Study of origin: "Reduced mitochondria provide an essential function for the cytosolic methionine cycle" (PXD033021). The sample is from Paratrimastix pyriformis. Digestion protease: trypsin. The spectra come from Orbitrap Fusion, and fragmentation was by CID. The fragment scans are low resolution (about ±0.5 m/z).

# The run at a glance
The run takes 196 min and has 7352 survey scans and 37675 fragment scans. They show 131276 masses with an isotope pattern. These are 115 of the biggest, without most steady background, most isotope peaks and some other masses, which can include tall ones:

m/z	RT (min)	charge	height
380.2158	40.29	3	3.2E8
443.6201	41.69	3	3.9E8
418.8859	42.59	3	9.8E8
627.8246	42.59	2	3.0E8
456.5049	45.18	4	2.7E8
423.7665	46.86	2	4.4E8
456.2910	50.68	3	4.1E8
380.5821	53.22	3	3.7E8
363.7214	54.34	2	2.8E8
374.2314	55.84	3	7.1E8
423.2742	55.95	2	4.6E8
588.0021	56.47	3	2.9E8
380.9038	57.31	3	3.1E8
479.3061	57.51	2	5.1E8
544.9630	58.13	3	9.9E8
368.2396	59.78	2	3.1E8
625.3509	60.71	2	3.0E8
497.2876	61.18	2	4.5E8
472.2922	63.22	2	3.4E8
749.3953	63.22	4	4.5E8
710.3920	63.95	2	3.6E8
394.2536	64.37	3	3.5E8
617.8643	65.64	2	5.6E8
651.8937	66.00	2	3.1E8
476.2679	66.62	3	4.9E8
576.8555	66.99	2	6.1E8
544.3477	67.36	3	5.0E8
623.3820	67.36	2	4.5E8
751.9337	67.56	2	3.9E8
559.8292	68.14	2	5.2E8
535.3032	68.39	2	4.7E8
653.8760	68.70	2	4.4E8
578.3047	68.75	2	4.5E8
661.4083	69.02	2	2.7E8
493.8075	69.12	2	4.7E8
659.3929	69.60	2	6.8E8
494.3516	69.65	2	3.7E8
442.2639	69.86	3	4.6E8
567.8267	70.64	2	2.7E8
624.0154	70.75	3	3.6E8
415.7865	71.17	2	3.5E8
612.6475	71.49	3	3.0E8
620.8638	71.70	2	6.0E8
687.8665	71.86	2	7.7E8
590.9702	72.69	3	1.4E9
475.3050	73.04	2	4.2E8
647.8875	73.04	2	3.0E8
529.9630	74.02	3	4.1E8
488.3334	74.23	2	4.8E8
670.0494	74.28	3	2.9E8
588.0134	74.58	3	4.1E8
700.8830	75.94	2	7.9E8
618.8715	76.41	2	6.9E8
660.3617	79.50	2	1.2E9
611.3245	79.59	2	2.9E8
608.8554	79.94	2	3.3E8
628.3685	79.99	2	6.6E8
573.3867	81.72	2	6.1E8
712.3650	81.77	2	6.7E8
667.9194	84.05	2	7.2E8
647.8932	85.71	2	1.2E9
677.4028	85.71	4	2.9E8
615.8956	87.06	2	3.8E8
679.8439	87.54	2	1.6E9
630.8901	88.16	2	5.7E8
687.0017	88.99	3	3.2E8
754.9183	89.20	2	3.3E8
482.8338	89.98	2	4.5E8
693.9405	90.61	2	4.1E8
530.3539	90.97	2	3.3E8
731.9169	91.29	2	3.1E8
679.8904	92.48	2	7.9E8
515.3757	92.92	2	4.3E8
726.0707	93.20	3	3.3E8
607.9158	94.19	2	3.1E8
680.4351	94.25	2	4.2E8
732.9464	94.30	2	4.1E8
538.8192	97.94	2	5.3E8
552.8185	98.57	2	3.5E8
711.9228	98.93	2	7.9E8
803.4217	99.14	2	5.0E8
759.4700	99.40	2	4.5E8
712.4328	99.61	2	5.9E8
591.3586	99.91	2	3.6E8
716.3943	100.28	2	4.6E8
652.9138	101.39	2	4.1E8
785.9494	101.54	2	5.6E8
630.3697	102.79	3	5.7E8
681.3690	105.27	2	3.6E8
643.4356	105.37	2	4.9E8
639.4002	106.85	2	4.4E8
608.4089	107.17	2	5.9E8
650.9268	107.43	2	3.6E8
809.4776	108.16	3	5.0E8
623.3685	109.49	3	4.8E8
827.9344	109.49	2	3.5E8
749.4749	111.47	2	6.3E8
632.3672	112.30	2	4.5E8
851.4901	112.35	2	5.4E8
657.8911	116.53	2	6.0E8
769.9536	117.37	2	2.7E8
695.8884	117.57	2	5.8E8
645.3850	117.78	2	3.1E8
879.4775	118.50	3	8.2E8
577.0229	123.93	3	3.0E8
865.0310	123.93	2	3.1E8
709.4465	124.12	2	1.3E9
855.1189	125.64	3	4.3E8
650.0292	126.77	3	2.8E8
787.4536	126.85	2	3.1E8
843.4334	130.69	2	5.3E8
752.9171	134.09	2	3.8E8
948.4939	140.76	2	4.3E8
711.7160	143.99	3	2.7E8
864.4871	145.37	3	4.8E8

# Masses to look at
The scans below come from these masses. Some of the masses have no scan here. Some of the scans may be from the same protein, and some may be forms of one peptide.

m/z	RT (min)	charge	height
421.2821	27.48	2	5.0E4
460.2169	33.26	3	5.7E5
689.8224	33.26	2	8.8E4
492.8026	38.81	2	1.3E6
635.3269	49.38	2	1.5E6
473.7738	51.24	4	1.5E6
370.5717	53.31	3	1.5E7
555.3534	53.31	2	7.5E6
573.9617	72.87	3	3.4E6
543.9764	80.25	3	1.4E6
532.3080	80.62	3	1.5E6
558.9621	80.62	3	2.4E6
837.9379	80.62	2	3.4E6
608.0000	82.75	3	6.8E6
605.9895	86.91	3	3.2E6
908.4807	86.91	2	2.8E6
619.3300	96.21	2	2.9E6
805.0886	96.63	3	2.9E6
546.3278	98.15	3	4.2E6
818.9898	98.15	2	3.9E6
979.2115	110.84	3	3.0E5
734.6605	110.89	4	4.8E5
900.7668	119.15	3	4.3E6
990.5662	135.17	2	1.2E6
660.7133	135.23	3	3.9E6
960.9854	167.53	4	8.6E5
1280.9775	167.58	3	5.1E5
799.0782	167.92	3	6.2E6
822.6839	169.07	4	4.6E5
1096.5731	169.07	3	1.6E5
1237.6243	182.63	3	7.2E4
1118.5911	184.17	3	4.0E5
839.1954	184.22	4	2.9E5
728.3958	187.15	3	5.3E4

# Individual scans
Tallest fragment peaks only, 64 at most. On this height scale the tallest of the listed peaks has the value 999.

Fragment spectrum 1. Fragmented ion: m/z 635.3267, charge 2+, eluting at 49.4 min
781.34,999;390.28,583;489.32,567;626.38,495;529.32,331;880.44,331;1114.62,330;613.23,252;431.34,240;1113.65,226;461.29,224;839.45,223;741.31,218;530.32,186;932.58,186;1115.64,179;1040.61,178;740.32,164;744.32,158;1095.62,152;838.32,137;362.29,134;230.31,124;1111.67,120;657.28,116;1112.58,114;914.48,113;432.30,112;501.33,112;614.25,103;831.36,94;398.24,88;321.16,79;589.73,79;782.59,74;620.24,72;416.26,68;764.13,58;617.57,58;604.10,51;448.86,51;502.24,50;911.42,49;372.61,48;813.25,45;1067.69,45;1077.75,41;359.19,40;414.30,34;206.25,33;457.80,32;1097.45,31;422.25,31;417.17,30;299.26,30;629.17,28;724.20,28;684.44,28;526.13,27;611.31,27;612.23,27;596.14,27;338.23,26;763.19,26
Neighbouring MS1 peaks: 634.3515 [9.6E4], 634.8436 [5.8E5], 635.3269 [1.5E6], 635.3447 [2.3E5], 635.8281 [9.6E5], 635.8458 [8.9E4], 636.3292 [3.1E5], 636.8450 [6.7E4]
Peptide call: (tmt)-C(cam)VPASSTYR
Confidence in the match: almost certain, 99%
Source protein: a variant or close relative of Non-specific serine/threonine protein kinase (PAPYR_6851, A0ABQ8UK00)
Fragment matches:
338.23: y2
526.13: y4
613.23: y5
684.44: y6
781.34: y7
880.44: y8
390.28: b1
489.32: b2
657.28: b4
744.32: b5
831.36: b6
932.58: b7
1095.62: b8
321.16: y2-NH3
422.25: y3-NH3
914.48: b7-H2O
362.29: a1
461.29: a2
626.38: precursor-H2O 2+
614.25: y5 isotope

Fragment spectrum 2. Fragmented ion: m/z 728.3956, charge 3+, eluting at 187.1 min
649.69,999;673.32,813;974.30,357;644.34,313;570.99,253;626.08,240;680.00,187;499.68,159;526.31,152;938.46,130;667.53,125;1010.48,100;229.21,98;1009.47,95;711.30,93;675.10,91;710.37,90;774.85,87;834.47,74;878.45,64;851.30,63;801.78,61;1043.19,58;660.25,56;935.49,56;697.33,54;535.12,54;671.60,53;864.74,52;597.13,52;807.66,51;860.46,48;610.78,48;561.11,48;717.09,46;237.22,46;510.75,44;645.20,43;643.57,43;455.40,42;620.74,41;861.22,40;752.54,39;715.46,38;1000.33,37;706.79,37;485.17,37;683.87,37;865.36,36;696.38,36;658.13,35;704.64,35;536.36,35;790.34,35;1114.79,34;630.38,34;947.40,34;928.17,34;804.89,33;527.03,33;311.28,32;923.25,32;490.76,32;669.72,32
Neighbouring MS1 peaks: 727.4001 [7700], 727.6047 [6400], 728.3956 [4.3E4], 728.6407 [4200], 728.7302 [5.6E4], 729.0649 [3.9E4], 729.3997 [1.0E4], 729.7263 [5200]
Peptide call: (tmt)-ILVGLGDTAAFAQQNFAAF
Confidence in the match: highly likely, 90%
Source protein: Selenide (PAPYR_6069, A0ABQ8UND8)
Fragment matches:
237.22: y2
455.40: y4
697.33: y6
570.99: b10 2+
644.34: b11 2+
680.00: b12 2+
938.46: b16 2+
974.30: b17 2+
1009.47: b18 2+
878.45: y8-H2O
526.31: b9-H2O 2+

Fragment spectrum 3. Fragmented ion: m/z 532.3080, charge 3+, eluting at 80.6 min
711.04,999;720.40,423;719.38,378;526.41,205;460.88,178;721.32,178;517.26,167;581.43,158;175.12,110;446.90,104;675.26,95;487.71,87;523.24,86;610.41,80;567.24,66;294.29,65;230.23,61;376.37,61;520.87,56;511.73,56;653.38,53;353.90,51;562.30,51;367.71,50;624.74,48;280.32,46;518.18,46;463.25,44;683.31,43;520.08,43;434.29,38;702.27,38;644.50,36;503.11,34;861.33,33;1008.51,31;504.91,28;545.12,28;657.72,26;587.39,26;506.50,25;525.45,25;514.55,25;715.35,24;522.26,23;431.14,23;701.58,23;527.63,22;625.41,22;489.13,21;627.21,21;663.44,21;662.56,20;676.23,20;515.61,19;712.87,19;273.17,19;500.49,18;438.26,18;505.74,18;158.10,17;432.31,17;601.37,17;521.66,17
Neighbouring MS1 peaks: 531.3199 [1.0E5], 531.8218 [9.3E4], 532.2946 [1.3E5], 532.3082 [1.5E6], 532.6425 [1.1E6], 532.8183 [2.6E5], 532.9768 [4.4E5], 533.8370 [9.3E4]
Peptide call: (tmt)-K(tmt)FWLQSGDR
Confidence in the match: almost certain, 99%
Source protein: Serine/threonine-protein kinase Chk2 (PAPYR_4297, A0ABQ8UQF8)
Fragment matches:
175.12: y1
434.29: y4
562.30: y5
675.26: y6
861.33: y7
431.14: y7 2+
1008.51: y8
504.91: y8 2+
587.39: b1
460.88: b3 2+
517.26: b4 2+
581.43: b5 2+
653.38: b7 2+
711.04: b8 2+
526.41: precursor-H2O 3+
676.23: y6 isotope

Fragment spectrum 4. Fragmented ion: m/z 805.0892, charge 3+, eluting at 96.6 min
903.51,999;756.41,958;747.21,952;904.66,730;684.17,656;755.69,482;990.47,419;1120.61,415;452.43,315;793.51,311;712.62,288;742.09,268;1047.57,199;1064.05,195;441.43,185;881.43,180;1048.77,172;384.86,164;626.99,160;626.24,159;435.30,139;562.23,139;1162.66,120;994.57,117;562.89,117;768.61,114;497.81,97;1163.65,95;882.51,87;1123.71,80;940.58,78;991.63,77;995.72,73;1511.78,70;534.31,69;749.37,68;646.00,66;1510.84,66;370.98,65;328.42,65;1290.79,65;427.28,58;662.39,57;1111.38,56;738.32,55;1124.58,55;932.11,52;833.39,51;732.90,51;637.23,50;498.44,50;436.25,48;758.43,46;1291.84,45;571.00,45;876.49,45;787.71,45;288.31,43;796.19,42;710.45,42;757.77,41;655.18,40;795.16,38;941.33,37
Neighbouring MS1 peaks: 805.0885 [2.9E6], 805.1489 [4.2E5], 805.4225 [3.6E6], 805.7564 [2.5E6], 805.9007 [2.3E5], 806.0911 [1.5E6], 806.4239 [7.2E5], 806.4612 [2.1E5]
Peptide call: (tmt)-HC(cam)QLILEQDGSPGSQVFIR
Confidence in the match: almost certain, 99%
Source protein: Serine/threonine-protein kinase Chk2 (PAPYR_4297, A0ABQ8UQF8)
Fragment matches:
288.31: y2
435.30: y3
534.31: y4
662.39: y5
749.37: y6
903.51: y8
452.43: y8 2+
1047.57: y10
1162.66: y11
1290.79: y12
646.00: y12 2+
710.45: y13 2+
655.18: b3
328.42: b3 2+
768.61: b4
384.86: b4 2+
881.43: b5
441.43: b5 2+
994.57: b6
497.81: b6 2+
1123.71: b7
562.23: b7 2+
626.24: b8 2+
684.17: b9 2+
712.62: b10 2+
1510.84: b11
755.69: b11 2+
833.39: b13 2+
876.49: b14 2+
940.58: b15 2+
990.47: y9 or b16 2+
436.25: y3 isotope
882.51: b5 isotope
904.66: y8 isotope
995.72: b6 isotope
1124.58: b7 isotope
1163.65: y11 isotope
1291.84: y12 isotope
1511.78: b11 isotope

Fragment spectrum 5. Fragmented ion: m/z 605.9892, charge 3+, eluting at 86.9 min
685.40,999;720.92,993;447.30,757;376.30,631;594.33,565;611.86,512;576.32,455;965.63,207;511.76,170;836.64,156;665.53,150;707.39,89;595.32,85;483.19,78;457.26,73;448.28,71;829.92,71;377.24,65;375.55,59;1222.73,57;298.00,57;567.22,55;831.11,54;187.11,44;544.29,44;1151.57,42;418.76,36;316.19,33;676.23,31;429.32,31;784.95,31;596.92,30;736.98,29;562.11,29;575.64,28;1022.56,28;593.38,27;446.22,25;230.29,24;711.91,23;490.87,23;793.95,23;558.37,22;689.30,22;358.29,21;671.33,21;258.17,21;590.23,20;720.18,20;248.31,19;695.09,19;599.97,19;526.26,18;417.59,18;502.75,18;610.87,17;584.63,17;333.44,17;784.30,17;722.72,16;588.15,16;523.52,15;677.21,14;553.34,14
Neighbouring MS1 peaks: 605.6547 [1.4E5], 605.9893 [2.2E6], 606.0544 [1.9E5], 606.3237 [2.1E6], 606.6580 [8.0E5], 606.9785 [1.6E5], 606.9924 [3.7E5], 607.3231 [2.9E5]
Peptide call: (tmt)-QVSYEEGEAFAK(tmt)
Confidence in the match: almost certain, 99%
Source protein: Ras-related protein Rab-2B (PAPYR_5833, A0ABQ8UGR3)
Fragment matches:
376.30: y1
447.30: y2
594.33: y3
665.53: y4
490.87: y7 2+
457.26: b2
544.29: b3
707.39: b4
836.64: b5
965.63: b6
483.19: b6 2+
1022.56: b7
511.76: b7 2+
1151.57: b8
1222.73: b9
611.86: b9 2+
685.40: b10 2+
720.92: b11 2+
689.30: b4-H2O
711.91: b11-H2O 2+
576.32: b8 2+ or y3-H2O
377.24: y1 isotope
448.28: y2 isotope
595.32: y3 isotope

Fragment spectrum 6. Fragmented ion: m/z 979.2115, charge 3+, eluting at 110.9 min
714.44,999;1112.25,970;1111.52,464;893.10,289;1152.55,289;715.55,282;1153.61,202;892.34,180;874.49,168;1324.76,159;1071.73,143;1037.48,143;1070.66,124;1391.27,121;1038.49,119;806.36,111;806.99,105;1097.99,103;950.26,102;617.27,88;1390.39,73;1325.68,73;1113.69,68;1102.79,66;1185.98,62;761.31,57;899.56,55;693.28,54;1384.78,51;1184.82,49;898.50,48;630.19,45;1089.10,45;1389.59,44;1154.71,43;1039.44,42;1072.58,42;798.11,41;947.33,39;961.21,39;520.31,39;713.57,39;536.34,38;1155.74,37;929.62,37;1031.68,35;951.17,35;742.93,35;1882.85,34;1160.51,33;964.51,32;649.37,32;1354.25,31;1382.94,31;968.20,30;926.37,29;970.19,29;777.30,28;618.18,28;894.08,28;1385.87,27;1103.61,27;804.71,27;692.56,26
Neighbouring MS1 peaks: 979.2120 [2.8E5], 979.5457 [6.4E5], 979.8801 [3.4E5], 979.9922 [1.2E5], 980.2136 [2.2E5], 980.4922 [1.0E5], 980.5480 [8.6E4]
Peptide call: (tmt)-GNQTMLYN(deam)GDQVSLLK(tmt)PPSGK(tmt)
Confidence in the match: highly likely, 95%
Source protein: Serine/threonine-protein kinase Chk2 (PAPYR_4297, A0ABQ8UQF8)
Fragment matches:
520.31: y3
617.27: y4
714.44: y5
1071.73: y6
536.34: y6 2+
1184.82: y7
1384.78: y9
806.36: y11 2+
892.34: y13 2+
950.26: y14 2+
1031.68: y15 2+
761.31: b5
874.49: b6
1037.48: b7
1152.55: b8
1111.52: b16 2+
1324.76: b10 or y20 2+
618.18: y4 isotope
715.55: y5 isotope
1038.49: b7 isotope
1072.58: y6 isotope
1385.87: y9 isotope

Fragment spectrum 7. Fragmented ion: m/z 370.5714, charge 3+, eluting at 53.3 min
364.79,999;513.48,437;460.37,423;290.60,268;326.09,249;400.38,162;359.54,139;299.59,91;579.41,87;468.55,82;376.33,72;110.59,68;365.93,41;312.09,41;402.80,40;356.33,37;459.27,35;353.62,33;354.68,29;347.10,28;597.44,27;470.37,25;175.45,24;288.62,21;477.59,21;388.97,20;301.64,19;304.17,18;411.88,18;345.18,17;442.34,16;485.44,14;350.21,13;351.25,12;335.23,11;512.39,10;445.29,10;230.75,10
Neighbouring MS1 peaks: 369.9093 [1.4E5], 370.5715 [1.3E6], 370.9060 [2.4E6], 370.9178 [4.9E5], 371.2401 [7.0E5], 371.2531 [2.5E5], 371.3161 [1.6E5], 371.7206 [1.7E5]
Peptide call: (tmt)-AVLHTALR
Confidence in the match: almost certain, 99%
Source protein: Glucose-6-phosphate isomerase (GPI, A0SNW8)
Fragment matches:
460.37: y4
597.44: y5
299.59: y5 2+
400.38: b2
513.48: b3
326.09: b4 2+
376.33: b5 2+
468.55: b7 2+
579.41: y5-H2O
290.60: y5-H2O 2+ or y5-NH3 2+
364.79: precursor-H2O 3+

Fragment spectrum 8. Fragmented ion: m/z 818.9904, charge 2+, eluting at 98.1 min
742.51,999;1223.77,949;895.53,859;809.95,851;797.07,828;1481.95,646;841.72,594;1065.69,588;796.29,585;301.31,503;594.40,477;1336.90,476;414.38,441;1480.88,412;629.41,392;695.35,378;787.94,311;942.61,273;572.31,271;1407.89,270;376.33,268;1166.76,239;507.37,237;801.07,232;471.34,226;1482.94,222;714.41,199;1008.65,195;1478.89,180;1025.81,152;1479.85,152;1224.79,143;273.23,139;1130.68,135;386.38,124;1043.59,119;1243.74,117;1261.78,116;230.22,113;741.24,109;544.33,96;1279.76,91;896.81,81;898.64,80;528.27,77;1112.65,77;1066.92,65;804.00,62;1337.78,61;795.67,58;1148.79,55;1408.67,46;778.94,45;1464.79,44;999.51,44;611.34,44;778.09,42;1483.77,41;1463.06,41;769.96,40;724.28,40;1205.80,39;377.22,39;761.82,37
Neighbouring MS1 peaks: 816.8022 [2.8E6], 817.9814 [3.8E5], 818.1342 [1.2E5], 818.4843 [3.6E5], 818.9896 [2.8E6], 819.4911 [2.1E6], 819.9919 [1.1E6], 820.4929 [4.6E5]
Peptide call: (tmt)-AIGTGIVTTSMK(tmt)
Confidence in the match: almost certain, 99%
Source protein: Selenide (PAPYR_6069, A0ABQ8UND8)
Fragment matches:
376.33: y1
507.37: y2
594.40: y3
695.35: y4
796.29: y5
895.53: y6
1008.65: y7
1065.69: y8
1166.76: y9
1223.77: y10
1336.90: y11
301.31: b1
414.38: b2
471.34: b3
572.31: b4
629.41: b5
742.51: b6
841.72: b7
942.61: b8
1043.59: b9
1130.68: b10
1261.78: b11
1148.79: y9-H2O
1205.80: y10-H2O
611.34: b5-H2O
1025.81: b9-H2O
1112.65: b10-H2O
1243.74: b11-H2O
273.23: a1
386.38: a2
544.33: a4
809.95: precursor-H2O 2+
377.22: y1 isotope
1224.79: y10 isotope
1337.78: y11 isotope

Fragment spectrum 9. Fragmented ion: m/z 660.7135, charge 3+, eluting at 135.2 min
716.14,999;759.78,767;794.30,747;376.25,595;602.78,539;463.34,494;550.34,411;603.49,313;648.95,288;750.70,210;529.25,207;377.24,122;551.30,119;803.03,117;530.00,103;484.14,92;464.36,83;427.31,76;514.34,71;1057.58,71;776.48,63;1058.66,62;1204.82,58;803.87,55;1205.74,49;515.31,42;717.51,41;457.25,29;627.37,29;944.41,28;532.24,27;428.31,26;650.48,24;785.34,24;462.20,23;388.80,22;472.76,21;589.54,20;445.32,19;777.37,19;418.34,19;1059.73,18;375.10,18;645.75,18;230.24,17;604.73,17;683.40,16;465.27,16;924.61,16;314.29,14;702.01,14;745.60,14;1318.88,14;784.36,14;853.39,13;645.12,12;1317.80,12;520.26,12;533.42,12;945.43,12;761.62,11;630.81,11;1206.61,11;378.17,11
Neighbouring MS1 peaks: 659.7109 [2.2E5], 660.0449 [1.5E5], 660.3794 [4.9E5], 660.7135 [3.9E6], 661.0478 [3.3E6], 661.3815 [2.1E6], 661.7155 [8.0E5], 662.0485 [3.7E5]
Peptide call: (tmt)-LNPETC(cam)LFIISSK(tmt)
Confidence in the match: almost certain, 99%
Source protein: Glucose-6-phosphate isomerase (GPI, A0SNW8)
Fragment matches:
376.25: y1
463.34: y2
550.34: y3
776.48: y5
388.80: y5 2+
462.20: y6 2+
457.25: b2
944.41: b6
472.76: b6 2+
1057.58: b7
529.25: b7 2+
1204.82: b8
602.78: b8 2+
716.14: b10 2+
759.78: b11 2+
803.03: b12 2+
532.24: y3-H2O
650.48: b9-H2O 2+
750.70: b11-H2O 2+
377.24: y1 isotope
464.36: y2 isotope
533.42: y3-H2O isotope
551.30: y3 isotope
777.37: y5 isotope
945.43: b6 isotope
1205.74: b8 isotope

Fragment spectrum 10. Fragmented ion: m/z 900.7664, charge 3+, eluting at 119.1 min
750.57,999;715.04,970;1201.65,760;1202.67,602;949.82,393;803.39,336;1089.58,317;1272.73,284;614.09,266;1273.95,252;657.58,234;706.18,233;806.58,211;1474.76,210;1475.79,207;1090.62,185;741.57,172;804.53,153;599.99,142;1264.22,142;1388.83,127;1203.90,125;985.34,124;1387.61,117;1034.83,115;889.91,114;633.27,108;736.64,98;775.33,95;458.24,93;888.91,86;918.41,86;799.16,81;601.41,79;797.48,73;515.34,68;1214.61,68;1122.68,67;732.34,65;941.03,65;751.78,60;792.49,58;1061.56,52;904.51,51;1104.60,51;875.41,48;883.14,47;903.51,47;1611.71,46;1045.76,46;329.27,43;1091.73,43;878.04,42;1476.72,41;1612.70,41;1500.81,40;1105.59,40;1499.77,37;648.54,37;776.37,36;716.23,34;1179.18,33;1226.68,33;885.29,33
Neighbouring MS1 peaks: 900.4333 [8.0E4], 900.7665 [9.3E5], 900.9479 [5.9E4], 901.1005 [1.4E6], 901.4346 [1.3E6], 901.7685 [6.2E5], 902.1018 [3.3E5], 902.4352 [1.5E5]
Peptide call: (tmt)-VEGPYQWHSDAPWDAVC(cam)QAVR
Confidence in the match: almost certain, 99%
Source protein: Non-specific serine/threonine protein kinase (PAPYR_6851, A0ABQ8UK00)
Fragment matches:
633.27: y5
732.34: y6
803.39: y7
918.41: y8
1104.60: y9
1201.65: y10
601.41: y10 2+
1272.73: y11
1387.61: y12
1474.76: y13
1611.71: y14
806.58: y14 2+
599.99: y15 3+
329.27: b1
458.24: b2
515.34: b3
775.33: b5
903.51: b6
1089.58: b7
1226.68: b8
614.09: b8 2+
657.58: b9 2+
715.04: b10 2+
1499.77: b11
750.57: b11 2+
799.16: b12 2+
949.82: b14 2+
985.34: b15 2+
1034.83: b16 2+
797.48: y14-H2O 2+
741.57: b11-H2O 2+
883.14: b13-H2O 2+
1061.56: a7
776.37: b5 isotope
804.53: y7 isotope
1090.62: b7 isotope
1202.67: y10 isotope
1475.79: y13 isotope
1500.81: b11 isotope
1612.70: y14 isotope

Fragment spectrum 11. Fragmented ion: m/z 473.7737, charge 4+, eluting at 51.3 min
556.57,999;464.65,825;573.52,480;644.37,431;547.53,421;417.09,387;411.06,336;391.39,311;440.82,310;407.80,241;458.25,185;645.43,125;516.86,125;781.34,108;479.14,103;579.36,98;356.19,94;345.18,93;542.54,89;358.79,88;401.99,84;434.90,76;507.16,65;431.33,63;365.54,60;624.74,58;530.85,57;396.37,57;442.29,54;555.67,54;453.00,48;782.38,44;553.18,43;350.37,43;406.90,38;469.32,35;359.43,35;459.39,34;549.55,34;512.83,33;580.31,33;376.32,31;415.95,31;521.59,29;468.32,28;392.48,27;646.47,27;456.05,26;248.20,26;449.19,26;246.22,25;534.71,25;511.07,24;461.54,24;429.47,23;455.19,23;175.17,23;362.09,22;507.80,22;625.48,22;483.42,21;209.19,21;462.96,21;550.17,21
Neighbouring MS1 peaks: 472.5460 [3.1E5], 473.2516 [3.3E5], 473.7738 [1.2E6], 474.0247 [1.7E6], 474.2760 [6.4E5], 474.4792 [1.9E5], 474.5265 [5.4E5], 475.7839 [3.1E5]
Peptide call: (tmt)-EK(tmt)PNPSHADLVAR
Confidence in the match: almost certain, 99%
Source protein: Non-specific serine/threonine protein kinase (PAPYR_6851, A0ABQ8UK00)
Fragment matches:
175.17: y1
345.18: y3
458.25: y4
644.37: y6
781.34: y7
391.39: y7 2+
358.79: b2 2+
464.65: b4 2+
556.57: b6 2+
417.09: b7 3+
440.82: b8 3+
479.14: b9 3+
516.86: b10 3+
547.53: b6-H2O 2+
573.52: b12 3+ or y5
459.39: y4 isotope
645.43: y6 isotope
782.38: y7 isotope

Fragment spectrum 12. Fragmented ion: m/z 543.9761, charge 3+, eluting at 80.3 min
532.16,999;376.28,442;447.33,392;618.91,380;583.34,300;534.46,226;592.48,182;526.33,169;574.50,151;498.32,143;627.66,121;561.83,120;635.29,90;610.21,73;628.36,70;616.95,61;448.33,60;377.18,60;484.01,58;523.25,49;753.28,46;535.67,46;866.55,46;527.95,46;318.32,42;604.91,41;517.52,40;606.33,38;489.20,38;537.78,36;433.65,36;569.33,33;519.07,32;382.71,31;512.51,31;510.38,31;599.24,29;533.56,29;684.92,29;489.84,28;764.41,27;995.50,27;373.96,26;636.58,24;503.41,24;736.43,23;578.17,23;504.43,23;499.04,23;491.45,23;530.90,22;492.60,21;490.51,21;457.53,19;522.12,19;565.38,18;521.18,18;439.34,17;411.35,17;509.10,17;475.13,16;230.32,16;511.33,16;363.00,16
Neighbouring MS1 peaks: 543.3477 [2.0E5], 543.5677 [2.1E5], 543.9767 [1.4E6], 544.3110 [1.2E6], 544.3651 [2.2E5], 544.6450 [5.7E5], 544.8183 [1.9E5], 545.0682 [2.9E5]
Peptide call: QHNLIFIETSAK(tmt)
Confidence in the match: almost certain, 99%
Source protein: Ras-related protein Rab-2B (PAPYR_5833, A0ABQ8UGR3)
Fragment matches:
376.28: y1
447.33: y2
534.46: y3
635.29: y4
764.41: y5
569.33: y8 2+
606.33: b5
753.28: b6
866.55: b7
995.50: b8
498.32: b8 2+
592.48: b10 2+
627.66: b11 2+
583.34: b10-H2O 2+
618.91: b11-H2O 2+
448.33: y2 isotope

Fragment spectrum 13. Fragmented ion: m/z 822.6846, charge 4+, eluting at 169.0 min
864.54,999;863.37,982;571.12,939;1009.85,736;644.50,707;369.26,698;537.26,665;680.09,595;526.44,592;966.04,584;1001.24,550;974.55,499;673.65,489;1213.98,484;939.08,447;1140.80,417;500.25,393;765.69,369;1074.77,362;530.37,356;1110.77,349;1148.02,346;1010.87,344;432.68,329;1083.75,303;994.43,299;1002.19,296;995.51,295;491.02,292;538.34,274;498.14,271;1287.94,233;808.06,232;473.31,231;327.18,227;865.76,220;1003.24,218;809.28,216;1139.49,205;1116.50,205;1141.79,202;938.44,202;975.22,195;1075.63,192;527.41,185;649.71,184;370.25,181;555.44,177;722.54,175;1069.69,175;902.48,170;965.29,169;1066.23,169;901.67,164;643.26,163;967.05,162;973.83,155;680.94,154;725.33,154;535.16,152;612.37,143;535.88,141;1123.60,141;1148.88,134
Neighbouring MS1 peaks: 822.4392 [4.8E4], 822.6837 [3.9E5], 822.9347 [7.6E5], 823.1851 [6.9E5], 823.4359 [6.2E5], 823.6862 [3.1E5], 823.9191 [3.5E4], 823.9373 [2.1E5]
Peptide call: (tmt)-ILVGLGDTAAFAQQNFAAFEMPTQPAPPR
Confidence in the match: highly likely, 90%
Source protein: Selenide (PAPYR_6069, A0ABQ8UND8)
Fragment matches:
369.26: y3
537.26: y5
863.37: y8
994.43: y9
1123.60: y10
901.67: y16 2+
1001.24: y18 2+
1074.77: y19 2+
555.44: b3
612.37: b4
725.33: b5
1069.69: b9
1140.80: b10
1287.94: b11
808.06: b14 2+
938.44: b16 2+
1009.85: b18 2+
1148.02: b20 2+
965.29: b17-H2O 2+ or y17 2+
370.25: y3 isotope
538.34: y5 isotope
1141.79: b10 isotope

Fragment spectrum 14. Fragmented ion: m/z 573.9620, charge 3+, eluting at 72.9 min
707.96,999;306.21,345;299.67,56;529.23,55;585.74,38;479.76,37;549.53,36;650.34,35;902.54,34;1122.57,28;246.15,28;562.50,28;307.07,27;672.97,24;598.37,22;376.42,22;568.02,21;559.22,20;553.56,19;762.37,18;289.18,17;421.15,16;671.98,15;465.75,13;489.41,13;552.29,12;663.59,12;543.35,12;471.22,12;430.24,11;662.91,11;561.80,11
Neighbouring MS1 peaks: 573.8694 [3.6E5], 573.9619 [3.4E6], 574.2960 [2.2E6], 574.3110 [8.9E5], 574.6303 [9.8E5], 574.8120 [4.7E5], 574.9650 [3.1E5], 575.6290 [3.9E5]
Peptide call: (tmt)-RPDC(cam)TVVIEDMR
Confidence in the match: almost certain, 99%
Source protein: Serine/threonine-protein kinase Chk2 (PAPYR_4297, A0ABQ8UQF8)
Fragment matches:
306.21: y2
762.37: y6
1122.57: y9
598.37: b3
299.67: b3 2+
479.76: b6 2+
529.23: b7 2+
585.74: b8 2+
650.34: b9 2+
707.96: b10 2+
568.02: precursor-H2O 3+

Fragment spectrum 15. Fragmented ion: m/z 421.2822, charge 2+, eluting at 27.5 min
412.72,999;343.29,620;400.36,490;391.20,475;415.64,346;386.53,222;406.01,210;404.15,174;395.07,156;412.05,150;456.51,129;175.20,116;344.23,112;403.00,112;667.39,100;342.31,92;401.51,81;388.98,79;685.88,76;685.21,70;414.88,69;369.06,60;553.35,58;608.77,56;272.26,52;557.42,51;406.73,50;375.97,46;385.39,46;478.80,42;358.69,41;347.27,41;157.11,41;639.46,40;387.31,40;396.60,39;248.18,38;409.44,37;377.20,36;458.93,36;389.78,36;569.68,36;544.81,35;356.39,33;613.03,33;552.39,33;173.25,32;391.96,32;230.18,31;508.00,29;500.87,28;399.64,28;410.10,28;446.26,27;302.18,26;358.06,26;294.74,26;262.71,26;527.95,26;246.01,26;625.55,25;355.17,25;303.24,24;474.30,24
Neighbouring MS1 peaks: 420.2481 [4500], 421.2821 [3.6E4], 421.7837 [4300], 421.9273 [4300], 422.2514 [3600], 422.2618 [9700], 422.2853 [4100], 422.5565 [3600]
Peptide call: no reliable match

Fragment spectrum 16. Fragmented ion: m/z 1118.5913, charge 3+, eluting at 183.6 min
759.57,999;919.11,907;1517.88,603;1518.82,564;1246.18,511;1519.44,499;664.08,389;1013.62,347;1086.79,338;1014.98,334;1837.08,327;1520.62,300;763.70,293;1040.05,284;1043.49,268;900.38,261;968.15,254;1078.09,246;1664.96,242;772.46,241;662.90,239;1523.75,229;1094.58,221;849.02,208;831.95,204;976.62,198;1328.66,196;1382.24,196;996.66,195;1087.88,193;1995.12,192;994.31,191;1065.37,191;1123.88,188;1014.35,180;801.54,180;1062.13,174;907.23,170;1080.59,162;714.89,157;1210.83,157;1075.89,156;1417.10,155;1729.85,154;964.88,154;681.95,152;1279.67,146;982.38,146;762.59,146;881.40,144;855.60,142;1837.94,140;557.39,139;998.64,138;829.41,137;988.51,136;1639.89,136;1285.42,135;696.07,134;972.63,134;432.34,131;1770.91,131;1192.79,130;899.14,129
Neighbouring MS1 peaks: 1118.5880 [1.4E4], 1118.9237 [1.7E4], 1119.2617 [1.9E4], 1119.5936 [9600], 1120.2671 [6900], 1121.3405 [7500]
Peptide call: (tmt)-INDEQALVLTTDFFPPIVDDAETFGK(tmt)
Confidence in the match: highly likely, 90%
Source protein: Selenide (PAPYR_6069, A0ABQ8UND8)
Fragment matches:
996.66: y7
1517.88: y12
759.57: y12 2+
1664.96: y13
1014.98: y16 2+
1065.37: y17 2+
829.41: b5
900.38: b6
1013.62: b7
664.08: b10 2+
1837.08: b14
919.11: b14 2+
801.54: a5
1094.58: y8-NH3 or b8-H2O
1518.82: y12 isotope
1837.94: b14 isotope

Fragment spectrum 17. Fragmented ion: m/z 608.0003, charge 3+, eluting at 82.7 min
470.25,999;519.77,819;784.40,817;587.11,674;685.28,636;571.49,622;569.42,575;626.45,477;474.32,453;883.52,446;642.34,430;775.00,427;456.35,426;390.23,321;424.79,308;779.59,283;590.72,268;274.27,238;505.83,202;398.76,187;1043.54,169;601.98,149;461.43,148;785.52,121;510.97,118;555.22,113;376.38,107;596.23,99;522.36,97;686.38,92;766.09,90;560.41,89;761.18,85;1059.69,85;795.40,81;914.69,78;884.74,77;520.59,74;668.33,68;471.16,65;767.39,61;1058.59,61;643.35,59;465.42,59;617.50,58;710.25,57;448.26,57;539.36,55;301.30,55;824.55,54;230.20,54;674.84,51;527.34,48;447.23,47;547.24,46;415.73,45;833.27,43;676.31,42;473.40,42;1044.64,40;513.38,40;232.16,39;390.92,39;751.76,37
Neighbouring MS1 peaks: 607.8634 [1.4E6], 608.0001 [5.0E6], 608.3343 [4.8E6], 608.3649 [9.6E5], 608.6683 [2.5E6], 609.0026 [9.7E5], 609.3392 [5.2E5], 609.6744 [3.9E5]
Peptide call: (tmt)-ALIDHC(cam)VVNPAEVR
Confidence in the match: almost certain, 99%
Source protein: Non-specific serine/threonine protein kinase (PAPYR_6851, A0ABQ8UK00)
Fragment matches:
274.27: y2
474.32: y4
571.49: y5
685.28: y6
784.40: y7
883.52: y8
1043.54: y9
522.36: y9 2+
590.72: y10 2+
301.30: b1
527.34: b3
642.34: b4
779.59: b5
390.23: b5 2+
519.77: b7 2+
569.42: b8 2+
626.45: b9 2+
674.84: b10 2+
775.00: b12 2+
824.55: b13 2+
668.33: y6-NH3
510.97: b7-H2O 2+
560.41: b8-H2O 2+
766.09: b12-H2O 2+
470.25: b6 2+ or y12 3+
601.98: precursor-H2O 3+
643.35: b4 isotope
686.38: y6 isotope
785.52: y7 isotope
1044.64: y9 isotope

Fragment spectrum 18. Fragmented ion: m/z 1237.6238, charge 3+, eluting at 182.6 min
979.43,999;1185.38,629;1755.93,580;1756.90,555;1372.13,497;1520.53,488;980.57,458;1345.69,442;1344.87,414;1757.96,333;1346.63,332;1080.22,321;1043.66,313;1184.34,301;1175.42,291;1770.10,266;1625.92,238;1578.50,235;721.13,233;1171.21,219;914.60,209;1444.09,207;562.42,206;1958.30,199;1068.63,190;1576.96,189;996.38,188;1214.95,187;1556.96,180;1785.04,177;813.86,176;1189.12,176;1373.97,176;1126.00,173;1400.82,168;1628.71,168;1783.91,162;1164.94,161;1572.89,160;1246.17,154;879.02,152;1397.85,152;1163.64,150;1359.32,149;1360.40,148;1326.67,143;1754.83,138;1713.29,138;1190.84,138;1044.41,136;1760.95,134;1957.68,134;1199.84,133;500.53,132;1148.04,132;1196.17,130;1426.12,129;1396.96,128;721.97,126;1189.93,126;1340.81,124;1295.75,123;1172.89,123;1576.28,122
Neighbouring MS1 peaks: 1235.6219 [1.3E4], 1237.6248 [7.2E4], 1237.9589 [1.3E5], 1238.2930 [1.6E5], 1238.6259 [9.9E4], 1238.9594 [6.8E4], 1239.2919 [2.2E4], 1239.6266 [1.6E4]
Peptide call: (tmt)-QTYC(cam)VDAYNPIAEPGMTQAGASIQQLLC(cam)LLR
Confidence in the match: about even, 60%
Source protein: a variant or close relative of Non-specific serine/threonine protein kinase (PAPYR_6851, A0ABQ8UK00), if the peptide is right
Fragment matches:
1372.13: y12
979.43: y18 2+
1184.34: y22 2+
1344.87: b9
1625.92: b12
1754.83: b13
1175.42: y22-H2O 2+
1326.67: b9-H2O
1043.66: y8 or y19 2+

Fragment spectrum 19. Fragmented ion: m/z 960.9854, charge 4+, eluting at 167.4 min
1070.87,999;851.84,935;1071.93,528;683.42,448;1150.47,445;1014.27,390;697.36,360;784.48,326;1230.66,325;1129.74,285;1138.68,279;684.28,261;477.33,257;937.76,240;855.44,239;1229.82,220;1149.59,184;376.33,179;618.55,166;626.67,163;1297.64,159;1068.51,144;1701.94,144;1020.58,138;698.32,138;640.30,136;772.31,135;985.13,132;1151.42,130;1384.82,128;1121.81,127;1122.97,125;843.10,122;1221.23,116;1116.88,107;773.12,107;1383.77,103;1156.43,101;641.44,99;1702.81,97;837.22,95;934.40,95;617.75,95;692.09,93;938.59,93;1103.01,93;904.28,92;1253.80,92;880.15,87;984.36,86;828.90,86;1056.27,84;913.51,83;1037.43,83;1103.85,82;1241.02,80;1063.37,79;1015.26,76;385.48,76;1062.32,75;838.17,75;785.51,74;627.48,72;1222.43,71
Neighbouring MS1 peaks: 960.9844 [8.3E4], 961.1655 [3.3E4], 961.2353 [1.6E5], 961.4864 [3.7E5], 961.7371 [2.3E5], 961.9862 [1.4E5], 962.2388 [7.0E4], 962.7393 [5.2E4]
Peptide call: (tmt)-MVGEGSFMTTLC(cam)GTPEYIAPEIITSAASGYTK(tmt)
Confidence in the match: highly likely, 90%
Source protein: Serine/threonine-protein kinase Chk2 (PAPYR_4297, A0ABQ8UQF8)
Fragment matches:
376.33: y1
477.33: y2
640.30: y3
697.36: y4
784.48: y5
855.44: y6
1070.87: y18 2+
1149.59: y20 2+
1229.82: y21 2+
1068.51: b8
1383.77: b11
1701.94: b14
1103.01: b18 2+
1062.32: y18-NH3 2+
772.31: b6-H2O or b12 2+
698.32: y4 isotope
785.51: y5 isotope
1702.81: b14 isotope

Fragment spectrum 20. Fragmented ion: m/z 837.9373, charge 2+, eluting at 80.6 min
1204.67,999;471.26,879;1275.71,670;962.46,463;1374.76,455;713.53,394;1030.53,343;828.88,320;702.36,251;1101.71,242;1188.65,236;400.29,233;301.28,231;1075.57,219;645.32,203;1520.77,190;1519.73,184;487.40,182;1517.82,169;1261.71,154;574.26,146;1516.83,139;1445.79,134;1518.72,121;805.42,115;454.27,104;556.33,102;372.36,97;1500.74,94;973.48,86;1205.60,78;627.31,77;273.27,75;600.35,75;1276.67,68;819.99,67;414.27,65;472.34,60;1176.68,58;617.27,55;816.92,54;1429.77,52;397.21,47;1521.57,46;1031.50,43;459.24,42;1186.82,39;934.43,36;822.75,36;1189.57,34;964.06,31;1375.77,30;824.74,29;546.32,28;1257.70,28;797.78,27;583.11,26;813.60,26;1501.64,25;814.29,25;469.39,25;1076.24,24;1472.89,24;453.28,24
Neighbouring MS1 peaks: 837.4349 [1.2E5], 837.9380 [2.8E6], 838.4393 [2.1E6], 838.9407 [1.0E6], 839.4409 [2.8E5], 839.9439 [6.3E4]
Peptide call: (tmt)-AVSSAGMELEGPAAR
Confidence in the match: almost certain, 99%
Source protein: Serine/threonine-protein kinase Chk2 (PAPYR_4297, A0ABQ8UQF8)
Fragment matches:
414.27: y4
471.26: y5
600.35: y6
713.53: y7
973.48: y9
1030.53: y10
1101.71: y11
1188.65: y12
1275.71: y13
1374.76: y14
301.28: b1
400.29: b2
487.40: b3
574.26: b4
645.32: b5
702.36: b6
962.46: b8
1075.57: b9
1204.67: b10
1261.71: b11
1429.77: b13
1500.74: b14
397.21: y4-NH3
453.28: y5-H2O
454.27: y5-NH3
1257.70: y13-H2O
469.39: b3-H2O
556.33: b4-H2O
627.31: b5-H2O
273.27: a1
372.36: a2
459.24: a3
546.32: a4
1176.68: a10
1472.89: a14
828.88: precursor-H2O 2+
472.34: y5 isotope
1031.50: y10 isotope
1189.57: y12 isotope
1205.60: b10 isotope
1276.67: y13 isotope
1375.77: y14 isotope
1501.64: b14 isotope

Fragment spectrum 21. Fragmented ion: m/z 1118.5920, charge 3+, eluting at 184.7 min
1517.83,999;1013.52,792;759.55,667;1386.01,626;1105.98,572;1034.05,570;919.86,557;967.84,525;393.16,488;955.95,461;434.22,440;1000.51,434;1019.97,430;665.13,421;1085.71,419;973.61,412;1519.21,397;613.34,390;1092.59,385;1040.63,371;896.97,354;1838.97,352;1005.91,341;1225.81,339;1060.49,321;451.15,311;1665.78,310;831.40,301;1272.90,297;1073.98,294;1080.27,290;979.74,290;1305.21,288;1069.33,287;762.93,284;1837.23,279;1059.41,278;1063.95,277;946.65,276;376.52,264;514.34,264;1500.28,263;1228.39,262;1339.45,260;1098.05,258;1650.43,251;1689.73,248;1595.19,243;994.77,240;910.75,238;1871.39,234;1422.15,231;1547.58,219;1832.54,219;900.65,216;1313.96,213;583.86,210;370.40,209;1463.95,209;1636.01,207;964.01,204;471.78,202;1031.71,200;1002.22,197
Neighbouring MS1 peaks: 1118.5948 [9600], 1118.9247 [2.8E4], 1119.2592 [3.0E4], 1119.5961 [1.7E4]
Same precursor as scan 16. The peaks in common include that scan's b6, b7, y12 and y12 2+.
Peptide call: (tmt)-INDEQALVLTTDFFPPIVDDAETFGK(tmt)
Confidence in the match: about even, 60%
Source protein: Selenide (PAPYR_6069, A0ABQ8UND8), if the peptide is right
Fragment matches:
376.52: y1
1517.83: y12
759.55: y12 2+
964.01: y15 2+
900.65: b6
1013.52: b7
1225.81: b9
1689.73: b13
967.84: b15 2+
1272.90: b21 2+

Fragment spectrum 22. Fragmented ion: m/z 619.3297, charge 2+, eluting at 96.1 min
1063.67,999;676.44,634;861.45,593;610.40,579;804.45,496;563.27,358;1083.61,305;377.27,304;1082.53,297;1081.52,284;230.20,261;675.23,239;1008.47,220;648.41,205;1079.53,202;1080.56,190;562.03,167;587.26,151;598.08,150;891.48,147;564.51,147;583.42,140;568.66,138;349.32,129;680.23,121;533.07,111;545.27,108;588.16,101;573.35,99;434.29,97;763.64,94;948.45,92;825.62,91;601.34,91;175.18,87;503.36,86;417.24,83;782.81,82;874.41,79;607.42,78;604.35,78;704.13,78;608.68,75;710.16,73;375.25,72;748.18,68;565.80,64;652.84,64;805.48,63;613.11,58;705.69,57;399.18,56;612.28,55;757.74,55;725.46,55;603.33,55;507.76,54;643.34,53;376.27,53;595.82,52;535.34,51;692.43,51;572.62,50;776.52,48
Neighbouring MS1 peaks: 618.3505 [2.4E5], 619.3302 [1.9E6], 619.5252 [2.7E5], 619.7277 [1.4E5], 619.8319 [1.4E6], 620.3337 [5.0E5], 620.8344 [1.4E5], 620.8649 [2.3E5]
Relative to scan 3, the neutral mass is about 357.26 Da lighter. The peaks in common include that scan's y1, y4, y6 and y7.
Peptide call: (tmt)-FWLQSGDR
Confidence in the match: almost certain, 99%
Source protein: Serine/threonine-protein kinase Chk2 (PAPYR_4297, A0ABQ8UQF8)
Fragment matches:
175.18: y1
434.29: y4
675.23: y6
861.45: y7
377.27: b1
563.27: b2
676.44: b3
804.45: b4
891.48: b5
948.45: b6
1063.67: b7
417.24: y4-NH3
874.41: b5-NH3
349.32: a1
535.34: a2
648.41: a3
776.52: a4
545.27: b2-H2O or y5-NH3
610.40: precursor-H2O 2+
805.48: b4 isotope

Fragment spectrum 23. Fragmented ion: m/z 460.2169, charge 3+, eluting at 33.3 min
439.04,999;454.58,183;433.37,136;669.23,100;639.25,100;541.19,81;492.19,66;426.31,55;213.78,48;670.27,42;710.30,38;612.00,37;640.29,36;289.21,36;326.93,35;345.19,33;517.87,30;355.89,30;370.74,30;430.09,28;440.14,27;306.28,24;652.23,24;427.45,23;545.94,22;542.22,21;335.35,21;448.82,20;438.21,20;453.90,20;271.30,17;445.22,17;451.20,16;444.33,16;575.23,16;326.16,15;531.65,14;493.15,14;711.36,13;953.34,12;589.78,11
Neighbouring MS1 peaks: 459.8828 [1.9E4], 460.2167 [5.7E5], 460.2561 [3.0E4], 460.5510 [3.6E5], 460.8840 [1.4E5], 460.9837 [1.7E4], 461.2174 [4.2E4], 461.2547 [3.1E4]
Peptide call: (tmt)-DM(ox)FAQDHNR
Confidence in the match: almost certain, 99%
Source protein: Glucose-6-phosphate isomerase (GPI, A0SNW8)
Fragment matches:
289.21: y2
426.31: y3
213.78: y3 2+
541.19: y4
669.23: y5
335.35: y5 2+
370.74: y6 2+
517.87: y8 2+
345.19: b1
492.19: b2
639.25: b3
710.30: b4
953.34: b6
545.94: b7 2+
652.23: y5-NH3
454.58: precursor-H2O 3+
493.15: b2 isotope
542.22: y4 isotope
640.29: b3 isotope
670.27: y5 isotope
711.36: b4 isotope

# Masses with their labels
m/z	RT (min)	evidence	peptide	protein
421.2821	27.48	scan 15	unknown	-
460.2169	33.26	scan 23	(tmt)-DM(ox)FAQDHNR	GPI
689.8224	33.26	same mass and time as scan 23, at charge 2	(tmt)-DM(ox)FAQDHNR	GPI
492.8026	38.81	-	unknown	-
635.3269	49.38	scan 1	(tmt)-C(cam)VPASSTYR	a variant or close relative of Non-specific serine/threonine protein kinase (A0ABQ8UK00)
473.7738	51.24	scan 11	(tmt)-EK(tmt)PNPSHADLVAR	Non-specific serine/threonine protein kinase (A0ABQ8UK00)
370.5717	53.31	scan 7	(tmt)-AVLHTALR	GPI
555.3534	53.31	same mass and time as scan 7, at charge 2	(tmt)-AVLHTALR	GPI
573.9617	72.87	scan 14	(tmt)-RPDC(cam)TVVIEDMR	Serine/threonine-protein kinase Chk2 (A0ABQ8UQF8)
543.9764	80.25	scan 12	QHNLIFIETSAK(tmt)	Ras-related protein Rab-2B (A0ABQ8UGR3)
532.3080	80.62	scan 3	(tmt)-K(tmt)FWLQSGDR	Serine/threonine-protein kinase Chk2 (A0ABQ8UQF8)
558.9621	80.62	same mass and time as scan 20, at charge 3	(tmt)-AVSSAGMELEGPAAR	Serine/threonine-protein kinase Chk2 (A0ABQ8UQF8)
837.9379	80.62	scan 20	(tmt)-AVSSAGMELEGPAAR	Serine/threonine-protein kinase Chk2 (A0ABQ8UQF8)
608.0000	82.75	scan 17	(tmt)-ALIDHC(cam)VVNPAEVR	Non-specific serine/threonine protein kinase (A0ABQ8UK00)
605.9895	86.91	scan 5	(tmt)-QVSYEEGEAFAK(tmt)	Ras-related protein Rab-2B (A0ABQ8UGR3)
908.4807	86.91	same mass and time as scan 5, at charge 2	(tmt)-QVSYEEGEAFAK(tmt)	Ras-related protein Rab-2B (A0ABQ8UGR3)
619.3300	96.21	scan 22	(tmt)-FWLQSGDR	Serine/threonine-protein kinase Chk2 (A0ABQ8UQF8)
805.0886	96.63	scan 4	(tmt)-HC(cam)QLILEQDGSPGSQVFIR	Serine/threonine-protein kinase Chk2 (A0ABQ8UQF8)
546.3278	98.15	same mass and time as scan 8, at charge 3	(tmt)-AIGTGIVTTSMK(tmt)	Selenide (A0ABQ8UND8)
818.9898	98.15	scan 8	(tmt)-AIGTGIVTTSMK(tmt)	Selenide (A0ABQ8UND8)
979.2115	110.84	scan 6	(tmt)-GNQTMLYN(deam)GDQVSLLK(tmt)PPSGK(tmt)	Serine/threonine-protein kinase Chk2 (A0ABQ8UQF8)
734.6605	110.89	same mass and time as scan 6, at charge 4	(tmt)-GNQTMLYN(deam)GDQVSLLK(tmt)PPSGK(tmt)	Serine/threonine-protein kinase Chk2 (A0ABQ8UQF8)
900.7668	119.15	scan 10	(tmt)-VEGPYQWHSDAPWDAVC(cam)QAVR	Non-specific serine/threonine protein kinase (A0ABQ8UK00)
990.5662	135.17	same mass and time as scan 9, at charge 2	(tmt)-LNPETC(cam)LFIISSK(tmt)	GPI
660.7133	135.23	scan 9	(tmt)-LNPETC(cam)LFIISSK(tmt)	GPI
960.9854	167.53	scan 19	(tmt)-MVGEGSFMTTLC(cam)GTPEYIAPEIITSAASGYTK(tmt)	Serine/threonine-protein kinase Chk2 (A0ABQ8UQF8)
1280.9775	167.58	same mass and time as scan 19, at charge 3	(tmt)-MVGEGSFMTTLC(cam)GTPEYIAPEIITSAASGYTK(tmt)	Serine/threonine-protein kinase Chk2 (A0ABQ8UQF8)
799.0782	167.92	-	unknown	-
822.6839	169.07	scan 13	(tmt)-ILVGLGDTAAFAQQNFAAFEMPTQPAPPR	Selenide (A0ABQ8UND8)
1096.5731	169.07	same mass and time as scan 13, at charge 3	(tmt)-ILVGLGDTAAFAQQNFAAFEMPTQPAPPR	Selenide (A0ABQ8UND8)
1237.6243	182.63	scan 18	(tmt)-QTYC(cam)VDAYNPIAEPGMTQAGASIQQLLC(cam)LLR (uncertain)	a variant or close relative of Non-specific serine/threonine protein kinase (A0ABQ8UK00), if the peptide is right
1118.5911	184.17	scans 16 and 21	(tmt)-INDEQALVLTTDFFPPIVDDAETFGK(tmt)	Selenide (A0ABQ8UND8)
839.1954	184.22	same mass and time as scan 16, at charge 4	(tmt)-INDEQALVLTTDFFPPIVDDAETFGK(tmt)	Selenide (A0ABQ8UND8)
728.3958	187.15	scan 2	(tmt)-ILVGLGDTAAFAQQNFAAF	Selenide (A0ABQ8UND8)

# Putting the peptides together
- Scans 1, 10, 11 and 17: 4 peptides of Non-specific serine/threonine protein kinase (PAPYR_6851, A0ABQ8UK00) or of its close relatives. Scan 18 may belong here too.
- Scans 2, 8, 13 and 16: 4 peptides of Selenide (PAPYR_6069, A0ABQ8UND8). These scans cover residues 93-118, 215-226 and 433-461 of its 580 residues. Scan 21 may belong here too.
- Scans 3, 4, 6, 14, 19, 20 and 22: 7 peptides of Serine/threonine-protein kinase Chk2 (PAPYR_4297, A0ABQ8UQF8). These scans cover residues 55-66, 71-89, 110-130, 195-203, 311-342 and 522-536 of its 821 residues.
- Scans 5 and 12: 2 peptides of Ras-related protein Rab-2B (PAPYR_5833, A0ABQ8UGR3). These scans cover residues 126-149 of its 202 residues.
- Scans 7, 9 and 23: 3 peptides of Glucose-6-phosphate isomerase (GPI, A0SNW8). These scans cover residues 20-28, 89-96 and 190-202 of its 548 residues.